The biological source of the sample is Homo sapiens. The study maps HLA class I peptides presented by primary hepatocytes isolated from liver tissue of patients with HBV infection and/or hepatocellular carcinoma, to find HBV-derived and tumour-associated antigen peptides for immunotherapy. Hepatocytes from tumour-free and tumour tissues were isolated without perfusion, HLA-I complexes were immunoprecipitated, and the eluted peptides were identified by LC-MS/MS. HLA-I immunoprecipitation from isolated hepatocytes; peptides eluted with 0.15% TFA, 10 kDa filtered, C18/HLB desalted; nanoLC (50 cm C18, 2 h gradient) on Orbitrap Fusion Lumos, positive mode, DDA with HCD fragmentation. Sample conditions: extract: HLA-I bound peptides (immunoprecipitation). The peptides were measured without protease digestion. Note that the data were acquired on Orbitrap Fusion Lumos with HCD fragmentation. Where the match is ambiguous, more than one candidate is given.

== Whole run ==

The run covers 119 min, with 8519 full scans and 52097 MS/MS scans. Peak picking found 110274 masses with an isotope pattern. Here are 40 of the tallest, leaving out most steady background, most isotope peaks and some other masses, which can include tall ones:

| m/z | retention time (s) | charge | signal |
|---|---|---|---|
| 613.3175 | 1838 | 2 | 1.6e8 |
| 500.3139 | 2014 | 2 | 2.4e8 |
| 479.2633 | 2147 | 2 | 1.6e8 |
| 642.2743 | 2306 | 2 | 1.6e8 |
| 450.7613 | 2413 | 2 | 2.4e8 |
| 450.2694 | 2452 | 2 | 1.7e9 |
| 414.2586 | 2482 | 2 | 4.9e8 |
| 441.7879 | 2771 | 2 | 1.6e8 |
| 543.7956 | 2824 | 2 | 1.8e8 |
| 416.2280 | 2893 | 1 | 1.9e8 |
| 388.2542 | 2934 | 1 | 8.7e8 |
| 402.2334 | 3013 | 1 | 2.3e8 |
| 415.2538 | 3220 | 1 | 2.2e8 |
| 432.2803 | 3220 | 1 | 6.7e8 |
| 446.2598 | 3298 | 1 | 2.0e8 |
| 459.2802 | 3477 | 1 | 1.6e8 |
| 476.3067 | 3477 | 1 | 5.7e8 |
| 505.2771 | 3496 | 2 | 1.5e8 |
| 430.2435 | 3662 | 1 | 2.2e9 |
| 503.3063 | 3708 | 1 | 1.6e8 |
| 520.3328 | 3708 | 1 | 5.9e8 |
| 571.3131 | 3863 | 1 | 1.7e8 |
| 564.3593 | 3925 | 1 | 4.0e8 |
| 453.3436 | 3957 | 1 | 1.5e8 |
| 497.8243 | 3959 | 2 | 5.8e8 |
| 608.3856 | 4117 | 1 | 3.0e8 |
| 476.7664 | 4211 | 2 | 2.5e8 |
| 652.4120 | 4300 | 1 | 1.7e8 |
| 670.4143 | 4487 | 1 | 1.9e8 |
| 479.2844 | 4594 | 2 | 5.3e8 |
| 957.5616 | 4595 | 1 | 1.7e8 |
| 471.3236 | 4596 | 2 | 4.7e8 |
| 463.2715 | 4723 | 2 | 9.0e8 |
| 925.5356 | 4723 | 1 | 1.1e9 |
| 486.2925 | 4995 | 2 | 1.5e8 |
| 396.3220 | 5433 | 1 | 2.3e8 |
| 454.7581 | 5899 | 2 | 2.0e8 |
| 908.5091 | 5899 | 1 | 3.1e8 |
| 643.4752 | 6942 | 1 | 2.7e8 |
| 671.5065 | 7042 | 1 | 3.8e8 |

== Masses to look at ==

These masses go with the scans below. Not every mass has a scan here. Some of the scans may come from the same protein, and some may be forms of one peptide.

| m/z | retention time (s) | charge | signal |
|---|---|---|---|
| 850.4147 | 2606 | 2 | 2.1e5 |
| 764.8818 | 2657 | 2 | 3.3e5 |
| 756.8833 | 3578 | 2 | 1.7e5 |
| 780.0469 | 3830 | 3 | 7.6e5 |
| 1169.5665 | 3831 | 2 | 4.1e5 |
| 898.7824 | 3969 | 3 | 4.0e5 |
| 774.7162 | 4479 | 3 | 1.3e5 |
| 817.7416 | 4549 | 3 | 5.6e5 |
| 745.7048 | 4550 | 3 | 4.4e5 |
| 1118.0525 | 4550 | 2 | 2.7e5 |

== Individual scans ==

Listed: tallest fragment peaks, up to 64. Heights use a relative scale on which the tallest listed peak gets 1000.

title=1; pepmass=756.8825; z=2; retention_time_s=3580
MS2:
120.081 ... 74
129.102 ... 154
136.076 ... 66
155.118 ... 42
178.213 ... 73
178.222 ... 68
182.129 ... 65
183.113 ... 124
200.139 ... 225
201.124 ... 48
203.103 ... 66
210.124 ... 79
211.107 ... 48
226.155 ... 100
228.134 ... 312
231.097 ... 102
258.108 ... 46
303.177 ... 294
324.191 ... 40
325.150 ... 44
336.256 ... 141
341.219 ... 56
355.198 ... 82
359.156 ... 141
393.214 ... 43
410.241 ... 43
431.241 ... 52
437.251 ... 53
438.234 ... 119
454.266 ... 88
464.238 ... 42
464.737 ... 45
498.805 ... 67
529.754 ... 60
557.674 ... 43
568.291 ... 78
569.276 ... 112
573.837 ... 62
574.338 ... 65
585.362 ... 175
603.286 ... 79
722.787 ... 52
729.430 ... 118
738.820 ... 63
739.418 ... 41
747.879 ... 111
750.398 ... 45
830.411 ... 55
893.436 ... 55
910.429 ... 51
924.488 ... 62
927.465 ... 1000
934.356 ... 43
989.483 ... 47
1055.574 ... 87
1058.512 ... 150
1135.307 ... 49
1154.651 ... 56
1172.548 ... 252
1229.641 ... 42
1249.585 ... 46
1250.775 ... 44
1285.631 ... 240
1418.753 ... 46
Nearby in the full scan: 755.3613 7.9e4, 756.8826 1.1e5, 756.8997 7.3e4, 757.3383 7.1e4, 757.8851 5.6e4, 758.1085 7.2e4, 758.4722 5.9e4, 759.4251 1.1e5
Ion assignments: 200.14 = a2, 210.12 = b2-H2O, 211.11 = b2-NH3, 228.13 = b2, 303.18 = y2, 324.19 = b3-NH3, 341.22 = b3, 437.25 = b4-H2O, 438.23 = b4-NH3, 464.24 = y8^2, 464.74 = y8^2 M+1, 529.75 = y9^2, 568.29 = b5-H2O, 569.28 = b5-NH3, 603.29 = y5, 747.88 = parent-H2O^2, 830.41 = y7, 910.43 = y8-NH3, 927.47 = y8, 1058.51 = y9, 1172.55 = y10, 1285.63 = y11
Proposed peptides:
- QVLNMPNLNADQR, 0.99
Protein: Immunoglobulin G-binding protein A (spa, P38507, Staphylococcus aureus), a common contaminant

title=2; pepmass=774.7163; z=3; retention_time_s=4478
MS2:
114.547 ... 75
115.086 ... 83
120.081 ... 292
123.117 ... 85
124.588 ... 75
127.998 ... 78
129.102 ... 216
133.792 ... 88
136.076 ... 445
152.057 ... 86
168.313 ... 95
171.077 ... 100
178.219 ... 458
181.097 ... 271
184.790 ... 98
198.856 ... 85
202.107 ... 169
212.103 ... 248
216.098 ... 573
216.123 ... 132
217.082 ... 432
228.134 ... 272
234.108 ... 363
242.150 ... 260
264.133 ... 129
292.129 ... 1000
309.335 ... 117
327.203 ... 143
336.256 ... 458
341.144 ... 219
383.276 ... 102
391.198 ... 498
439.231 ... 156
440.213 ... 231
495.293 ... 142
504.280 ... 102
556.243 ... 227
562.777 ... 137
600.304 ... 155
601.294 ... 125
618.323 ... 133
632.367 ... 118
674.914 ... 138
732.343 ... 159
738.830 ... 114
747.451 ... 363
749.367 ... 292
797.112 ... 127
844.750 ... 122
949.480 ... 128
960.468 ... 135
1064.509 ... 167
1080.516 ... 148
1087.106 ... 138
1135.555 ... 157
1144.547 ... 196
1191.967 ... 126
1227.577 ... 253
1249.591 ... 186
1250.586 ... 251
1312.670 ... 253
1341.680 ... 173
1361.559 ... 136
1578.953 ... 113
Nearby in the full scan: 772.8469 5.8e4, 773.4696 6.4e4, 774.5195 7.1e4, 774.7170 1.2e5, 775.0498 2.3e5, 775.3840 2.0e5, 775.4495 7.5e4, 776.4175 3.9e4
Ion assignments: 120.08 = F immonium, 136.08 = Y immonium, 212.10 = internal PN, 216.10 = y2-H2O, 217.08 = y2-NH3, 228.13 = internal QV, 234.11 = y2, 242.15 = internal IQ, 264.13 = a2, 292.13 = b2, 327.20 = internal VLN, 391.20 = b3, 439.23 = internal PNLN, 504.28 = b4, 601.29 = b5-NH3, 618.32 = b5, 732.34 = b6-NH3, 749.37 = b6, 949.48 = y8, 960.47 = b8, 1064.51 = y9, 1135.56 = y10, 1249.59 = y11, 1250.59 = y11 M+1
Proposed peptides:
- YQVLNMPNLNADQRNGFIQS, 0.99
Protein: Immunoglobulin G-binding protein A (spa, P38507, Staphylococcus aureus), a common contaminant

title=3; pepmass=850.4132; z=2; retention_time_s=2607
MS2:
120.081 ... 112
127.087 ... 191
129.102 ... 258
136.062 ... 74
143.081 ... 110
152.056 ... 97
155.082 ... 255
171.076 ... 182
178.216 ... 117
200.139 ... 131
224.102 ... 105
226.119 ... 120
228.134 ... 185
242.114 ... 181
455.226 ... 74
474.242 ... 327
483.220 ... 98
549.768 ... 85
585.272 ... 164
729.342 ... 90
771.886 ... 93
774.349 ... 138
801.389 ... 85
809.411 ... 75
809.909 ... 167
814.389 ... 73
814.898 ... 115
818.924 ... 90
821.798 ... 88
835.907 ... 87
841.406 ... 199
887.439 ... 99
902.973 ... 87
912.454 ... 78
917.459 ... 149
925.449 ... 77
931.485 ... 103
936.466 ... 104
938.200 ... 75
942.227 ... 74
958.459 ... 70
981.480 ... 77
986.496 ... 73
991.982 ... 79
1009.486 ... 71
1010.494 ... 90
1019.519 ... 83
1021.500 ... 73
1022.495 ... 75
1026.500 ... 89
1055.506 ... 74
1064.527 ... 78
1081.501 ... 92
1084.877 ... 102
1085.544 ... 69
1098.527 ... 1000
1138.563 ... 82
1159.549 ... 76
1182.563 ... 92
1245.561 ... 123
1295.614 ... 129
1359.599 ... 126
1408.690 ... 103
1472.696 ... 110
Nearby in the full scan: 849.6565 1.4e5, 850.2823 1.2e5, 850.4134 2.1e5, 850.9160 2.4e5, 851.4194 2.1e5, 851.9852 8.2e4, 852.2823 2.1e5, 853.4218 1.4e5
Compared with scan 1, this peptide measures about 187.06 Da heavier. Recurring here: scan 1's b2. Shifted by that mass: that scan's y9 to 1245.56 (y11 here), y10 to 1359.60 (y12 here), y11 to 1472.70 (y13 here).
Ion assignments: 200.14 = a2, 228.13 = b2, 474.24 = y4, 549.77 = y10^2, 585.27 = b5-NH3, 774.35 = y7, 841.41 = parent-H2O^2, 887.44 = y8, 1081.50 = y10-NH3, 1098.53 = y10, 1245.56 = y11, 1295.61 = y12-CH4SO, 1359.60 = y12, 1408.69 = y13-CH4SO, 1472.70 = y13
Proposed peptides:
- QVLNM[+15.9949]PNLNADQRNG, 0.99
Protein: Immunoglobulin G-binding protein A (spa, P38507, Staphylococcus aureus), a common contaminant

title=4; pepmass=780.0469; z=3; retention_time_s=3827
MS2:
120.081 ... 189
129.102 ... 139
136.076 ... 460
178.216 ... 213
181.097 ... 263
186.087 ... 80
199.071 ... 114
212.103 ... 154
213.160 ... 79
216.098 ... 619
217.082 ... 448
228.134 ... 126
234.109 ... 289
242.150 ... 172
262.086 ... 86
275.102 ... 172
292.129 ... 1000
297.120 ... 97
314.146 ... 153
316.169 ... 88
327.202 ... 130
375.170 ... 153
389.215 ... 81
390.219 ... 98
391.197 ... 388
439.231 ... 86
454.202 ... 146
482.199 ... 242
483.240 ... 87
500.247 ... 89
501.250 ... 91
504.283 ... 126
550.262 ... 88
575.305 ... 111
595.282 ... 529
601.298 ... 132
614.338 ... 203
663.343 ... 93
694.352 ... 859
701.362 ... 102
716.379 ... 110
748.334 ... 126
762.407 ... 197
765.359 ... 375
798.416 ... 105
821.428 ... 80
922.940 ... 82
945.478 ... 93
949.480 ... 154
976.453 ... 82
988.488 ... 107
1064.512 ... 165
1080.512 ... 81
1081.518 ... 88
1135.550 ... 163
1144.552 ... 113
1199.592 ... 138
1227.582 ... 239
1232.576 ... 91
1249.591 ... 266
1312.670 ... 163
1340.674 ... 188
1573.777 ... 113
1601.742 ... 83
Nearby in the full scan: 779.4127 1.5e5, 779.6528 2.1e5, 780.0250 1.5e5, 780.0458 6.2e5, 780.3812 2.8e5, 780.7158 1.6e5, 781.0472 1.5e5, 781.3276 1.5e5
Against scan 2, this peptide measures about 15.99 Da heavier. The peaks in common include scan 2's b2, b3, b4, y2, y8, y9, y10 and y11. Moved by the same mass: that scan's b6 to 765.36, b8 to 976.45.
Ion assignments: 120.08 = F immonium, 136.08 = Y immonium, 186.09 = internal NA, 212.10 = internal PN, 213.16 = internal VL, 216.10 = y2-H2O, 217.08 = y2-NH3, 228.13 = internal QV, 234.11 = y2, 242.15 = internal IQ, 262.09 = internal NM[+15.9949], 275.10 = b2-NH3, 292.13 = b2, 327.20 = internal VLN, 375.17 = internal LNM[+15.9949], 389.22 = internal FIQ, 391.20 = b3, 439.23 = internal PNLN, 504.28 = b4, 601.30 = b5-NH3, 701.36 = b6-CH4SO, 748.33 = b6-NH3, 765.36 = b6, 798.42 = b7-CH4SO, 821.43 = y7, 922.94 = b16^2, 949.48 = y8, 976.45 = b8, 1064.51 = y9, 1135.55 = y10, 1232.58 = y11-NH3, 1249.59 = y11, 1573.78 = y14
Proposed peptides:
- YQVLNM[+15.9949]PNLNADQRNGFIQS, 0.99
Protein: Immunoglobulin G-binding protein A (spa, P38507, Staphylococcus aureus), a common contaminant

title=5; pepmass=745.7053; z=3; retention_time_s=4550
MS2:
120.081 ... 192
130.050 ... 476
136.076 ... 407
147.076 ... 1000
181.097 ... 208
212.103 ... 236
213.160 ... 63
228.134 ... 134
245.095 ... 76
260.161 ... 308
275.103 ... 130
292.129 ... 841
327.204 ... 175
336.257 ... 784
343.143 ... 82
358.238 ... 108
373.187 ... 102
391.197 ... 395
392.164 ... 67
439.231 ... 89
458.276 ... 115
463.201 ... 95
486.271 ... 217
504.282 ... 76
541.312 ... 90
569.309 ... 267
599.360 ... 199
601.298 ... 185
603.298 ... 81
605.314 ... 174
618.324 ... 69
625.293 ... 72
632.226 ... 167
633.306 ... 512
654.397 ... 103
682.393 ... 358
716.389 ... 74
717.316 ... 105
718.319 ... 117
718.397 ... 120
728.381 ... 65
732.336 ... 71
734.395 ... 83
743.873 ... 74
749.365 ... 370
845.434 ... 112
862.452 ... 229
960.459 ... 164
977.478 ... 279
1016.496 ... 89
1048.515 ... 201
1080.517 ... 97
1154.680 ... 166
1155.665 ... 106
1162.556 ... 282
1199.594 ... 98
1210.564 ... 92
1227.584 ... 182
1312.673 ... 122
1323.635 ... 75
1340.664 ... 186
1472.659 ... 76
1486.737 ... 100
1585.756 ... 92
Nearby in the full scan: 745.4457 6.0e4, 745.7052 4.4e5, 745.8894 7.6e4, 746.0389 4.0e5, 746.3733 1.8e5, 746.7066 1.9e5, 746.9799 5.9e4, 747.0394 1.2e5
Against scan 2, the neutral mass is about 87.03 Da lighter. Recurring here: scan 2's b2, b3, b4, b5, b6 and b8. Moved by the same mass: scan 2's y2 to 147.08 (y1 here), y8 to 862.45 (y7 here), y9 to 977.48 (y8 here), y10 to 1048.52 (y9 here), y11 to 1162.56 (y10 here).
Ion assignments: 120.08 = F immonium, 130.05 = y1-NH3, 136.08 = Y immonium, 147.08 = y1, 212.10 = internal PN, 213.16 = internal VL, 228.13 = internal QV, 260.16 = y2, 275.10 = b2-NH3, 292.13 = b2, 327.20 = internal VLN, 343.14 = internal NMP, 373.19 = b3-H2O, 391.20 = b3, 439.23 = internal PNLN, 486.27 = b4-H2O, 504.28 = b4, 601.30 = b5-NH3, 618.32 = b5, 625.29 = internal PNLNAD, 732.34 = b6-NH3, 734.40 = y6, 743.87 = y13^2, 749.37 = b6, 862.45 = y7, 960.46 = b8, 977.48 = y8, 1048.52 = y9, 1162.56 = y10, 1486.74 = y13
Proposed peptides:
- YQVLNMPNLNADQRNGFIQ, 0.99
Protein: Immunoglobulin G-binding protein A (spa, P38507, Staphylococcus aureus), a common contaminant

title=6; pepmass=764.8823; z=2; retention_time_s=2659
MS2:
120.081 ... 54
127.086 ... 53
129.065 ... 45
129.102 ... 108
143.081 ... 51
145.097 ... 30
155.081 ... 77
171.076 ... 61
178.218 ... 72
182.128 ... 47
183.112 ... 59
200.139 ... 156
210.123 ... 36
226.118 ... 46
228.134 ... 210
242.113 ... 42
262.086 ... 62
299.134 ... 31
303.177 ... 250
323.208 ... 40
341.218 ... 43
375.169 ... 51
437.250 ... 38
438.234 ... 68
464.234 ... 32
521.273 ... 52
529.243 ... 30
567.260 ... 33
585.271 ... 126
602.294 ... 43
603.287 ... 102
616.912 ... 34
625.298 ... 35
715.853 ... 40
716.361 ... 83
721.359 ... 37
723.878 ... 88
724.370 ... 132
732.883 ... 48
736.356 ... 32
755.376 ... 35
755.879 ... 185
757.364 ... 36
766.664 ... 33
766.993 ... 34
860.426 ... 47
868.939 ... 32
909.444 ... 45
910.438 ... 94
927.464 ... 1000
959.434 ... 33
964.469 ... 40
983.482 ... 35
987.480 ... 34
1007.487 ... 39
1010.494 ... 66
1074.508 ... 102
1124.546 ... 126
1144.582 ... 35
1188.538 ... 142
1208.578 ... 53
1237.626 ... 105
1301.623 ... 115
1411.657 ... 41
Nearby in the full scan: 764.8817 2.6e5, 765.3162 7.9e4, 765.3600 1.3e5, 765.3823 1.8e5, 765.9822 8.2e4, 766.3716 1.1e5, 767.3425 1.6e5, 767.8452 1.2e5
Compared with scan 1, the neutral mass is about 16.00 Da heavier. The peaks in common include that scan's b2, b3, y2, y5, y8 and y8^2. Shifted by that mass: that scan's y9 to 1074.51, y10 to 1188.54, y11 to 1301.62.
Ion assignments: 200.14 = a2, 210.12 = b2-H2O, 228.13 = b2, 262.09 = internal NM[+15.9949], 303.18 = y2, 323.21 = b3-H2O, 341.22 = b3, 375.17 = internal LNM[+15.9949], 437.25 = b4-H2O, 438.23 = b4-NH3, 464.23 = y8^2, 529.24 = y9-NH3^2, 585.27 = b5-NH3, 602.29 = b5, 603.29 = y5, 716.36 = y6, 732.88 = parent-CH4SO^2, 755.88 = parent-H2O^2, 909.44 = b8-NH3, 910.44 = y8-NH3, 927.46 = y8, 1010.49 = y9-CH4SO, 1074.51 = y9, 1124.55 = y10-CH4SO, 1188.54 = y10, 1208.58 = b11-H2O, 1237.63 = y11-CH4SO, 1301.62 = y11
Proposed peptides:
- QVLNM[+15.9949]PNLNADQR, 0.99
Protein: Immunoglobulin G-binding protein A (spa, P38507, Staphylococcus aureus), a common contaminant

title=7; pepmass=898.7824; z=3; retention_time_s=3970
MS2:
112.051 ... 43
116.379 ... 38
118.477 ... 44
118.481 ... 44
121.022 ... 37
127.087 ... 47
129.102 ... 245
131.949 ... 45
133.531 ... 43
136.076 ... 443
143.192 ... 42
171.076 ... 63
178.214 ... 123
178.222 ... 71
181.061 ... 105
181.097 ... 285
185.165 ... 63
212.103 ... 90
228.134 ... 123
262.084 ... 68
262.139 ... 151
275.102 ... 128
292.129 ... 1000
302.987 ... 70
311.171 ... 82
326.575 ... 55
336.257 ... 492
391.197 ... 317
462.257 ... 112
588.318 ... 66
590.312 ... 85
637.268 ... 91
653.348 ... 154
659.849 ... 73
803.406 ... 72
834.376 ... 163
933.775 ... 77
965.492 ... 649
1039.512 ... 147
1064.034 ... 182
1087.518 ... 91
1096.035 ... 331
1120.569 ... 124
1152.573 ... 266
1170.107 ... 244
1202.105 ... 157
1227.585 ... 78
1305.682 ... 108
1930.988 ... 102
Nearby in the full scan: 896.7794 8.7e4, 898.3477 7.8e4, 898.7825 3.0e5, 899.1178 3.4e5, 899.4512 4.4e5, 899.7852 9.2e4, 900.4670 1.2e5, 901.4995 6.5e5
Compared with scan 4, the neutral mass is about 356.21 Da heavier. Shared peaks include that scan's b2 and b3. Shifted by that mass: that scan's y2 to 590.31 (y5 here), y8 to 1305.68 (y11 here).
Ion assignments: 136.08 = Y immonium, 212.10 = internal PN, 228.13 = internal QV, 262.08 = internal NM[+15.9949], 262.14 = y2, 275.10 = b2-NH3, 292.13 = b2, 391.20 = b3, 462.26 = y4, 590.31 = y5, 653.35 = y11^2, 803.41 = y14^2, 965.49 = y17^2, 1064.03 = y19-CH4SO^2, 1087.52 = y19-NH3^2, 1096.04 = y19^2, 1120.57 = y20-CH4SO^2, 1152.57 = y20^2, 1170.11 = y21-CH4SO^2, 1202.11 = y21^2, 1305.68 = y11
Proposed peptides:
- YQVLNM[+15.9949]PNLNADQRNGFIQSLKD, 0.90
Protein: Immunoglobulin G-binding protein A (spa, P38507, Staphylococcus aureus), a common contaminant

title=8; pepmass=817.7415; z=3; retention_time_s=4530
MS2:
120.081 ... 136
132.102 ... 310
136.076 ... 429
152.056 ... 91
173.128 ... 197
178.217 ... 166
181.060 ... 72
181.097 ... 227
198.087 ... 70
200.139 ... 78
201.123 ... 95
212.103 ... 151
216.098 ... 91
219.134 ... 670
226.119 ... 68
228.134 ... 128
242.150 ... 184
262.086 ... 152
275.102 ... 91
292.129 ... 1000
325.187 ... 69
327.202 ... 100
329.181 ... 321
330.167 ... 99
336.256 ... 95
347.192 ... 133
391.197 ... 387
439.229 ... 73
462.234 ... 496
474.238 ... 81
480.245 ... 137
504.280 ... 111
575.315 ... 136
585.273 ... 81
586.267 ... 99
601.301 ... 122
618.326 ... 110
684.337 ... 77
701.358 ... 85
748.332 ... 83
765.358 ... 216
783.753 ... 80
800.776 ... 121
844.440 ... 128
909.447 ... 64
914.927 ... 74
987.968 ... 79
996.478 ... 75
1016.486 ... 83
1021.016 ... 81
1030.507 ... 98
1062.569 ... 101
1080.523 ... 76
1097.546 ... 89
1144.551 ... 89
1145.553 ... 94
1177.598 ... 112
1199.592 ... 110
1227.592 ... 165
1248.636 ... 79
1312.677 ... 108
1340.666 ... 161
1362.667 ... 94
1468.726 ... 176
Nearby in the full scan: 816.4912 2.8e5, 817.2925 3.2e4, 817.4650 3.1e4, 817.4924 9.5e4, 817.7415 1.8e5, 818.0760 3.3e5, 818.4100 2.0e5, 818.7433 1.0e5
Compared with scan 4, the neutral mass is about 113.08 Da heavier. Recurring here: scan 4's b2, b3, b4 and b6. Moved by the same mass: scan 4's y2 to 347.19 (y3 here), y8 to 1062.57 (y9 here), y9 to 1177.60 (y10 here), y10 to 1248.64 (y11 here), y11 to 1362.67 (y12 here).
Ion assignments: 120.08 = F immonium, 132.10 = y1, 136.08 = Y immonium, 198.09 = internal QS-H2O, 200.14 = internal QV-CO, 201.12 = y2-H2O, 212.10 = internal PN, 216.10 = internal QS, 219.13 = y2, 228.13 = internal QV, 242.15 = internal IQ, 262.09 = internal NM[+15.9949], 275.10 = b2-NH3, 292.13 = b2, 325.19 = internal PNL, 327.20 = internal VLN, 329.18 = y3-H2O, 330.17 = y3-NH3, 347.19 = y3, 391.20 = b3, 439.23 = internal PNLN, 474.24 = internal VLNM[+15.9949], 504.28 = b4, 601.30 = b5-NH3, 618.33 = b5, 701.36 = b6-CH4SO, 748.33 = b6-NH3, 765.36 = b6, 987.97 = b17-NH3^2, 996.48 = b17^2, 1062.57 = y9, 1177.60 = y10, 1248.64 = y11, 1362.67 = y12
Proposed peptides:
- YQVLNM[+15.9949]PNLNADQRNGFIQSL, 0.99
Protein: Immunoglobulin G-binding protein A (spa, P38507, Staphylococcus aureus), a common contaminant

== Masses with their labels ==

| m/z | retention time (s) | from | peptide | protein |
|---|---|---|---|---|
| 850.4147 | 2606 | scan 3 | QVLNM[+15.9949]PNLNADQRNG | spa of Staphylococcus aureus, a contaminant |
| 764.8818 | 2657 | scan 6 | QVLNM[+15.9949]PNLNADQR | spa of Staphylococcus aureus, a contaminant |
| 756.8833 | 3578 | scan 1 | QVLNMPNLNADQR | spa of Staphylococcus aureus, a contaminant |
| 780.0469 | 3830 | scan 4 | YQVLNM[+15.9949]PNLNADQRNGFIQS | spa of Staphylococcus aureus, a contaminant |
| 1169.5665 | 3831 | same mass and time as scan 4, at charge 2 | YQVLNM[+15.9949]PNLNADQRNGFIQS | spa of Staphylococcus aureus, a contaminant |
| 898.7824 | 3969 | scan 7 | YQVLNM[+15.9949]PNLNADQRNGFIQSLKD | spa of Staphylococcus aureus, a contaminant |
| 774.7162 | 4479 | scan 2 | YQVLNMPNLNADQRNGFIQS | spa of Staphylococcus aureus, a contaminant |
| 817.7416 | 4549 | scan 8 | YQVLNM[+15.9949]PNLNADQRNGFIQSL | spa of Staphylococcus aureus, a contaminant |
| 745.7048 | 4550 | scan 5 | YQVLNMPNLNADQRNGFIQ | spa of Staphylococcus aureus, a contaminant |
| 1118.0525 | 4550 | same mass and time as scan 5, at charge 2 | YQVLNMPNLNADQRNGFIQ | spa of Staphylococcus aureus, a contaminant |

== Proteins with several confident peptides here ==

- Scans 1, 2, 3, 4, 5, 6, 7 and 8: 6 peptides of Immunoglobulin G-binding protein A (spa, P38507, Staphylococcus aureus), a common contaminant. These scans cover residues 48-70 of its 508 residues.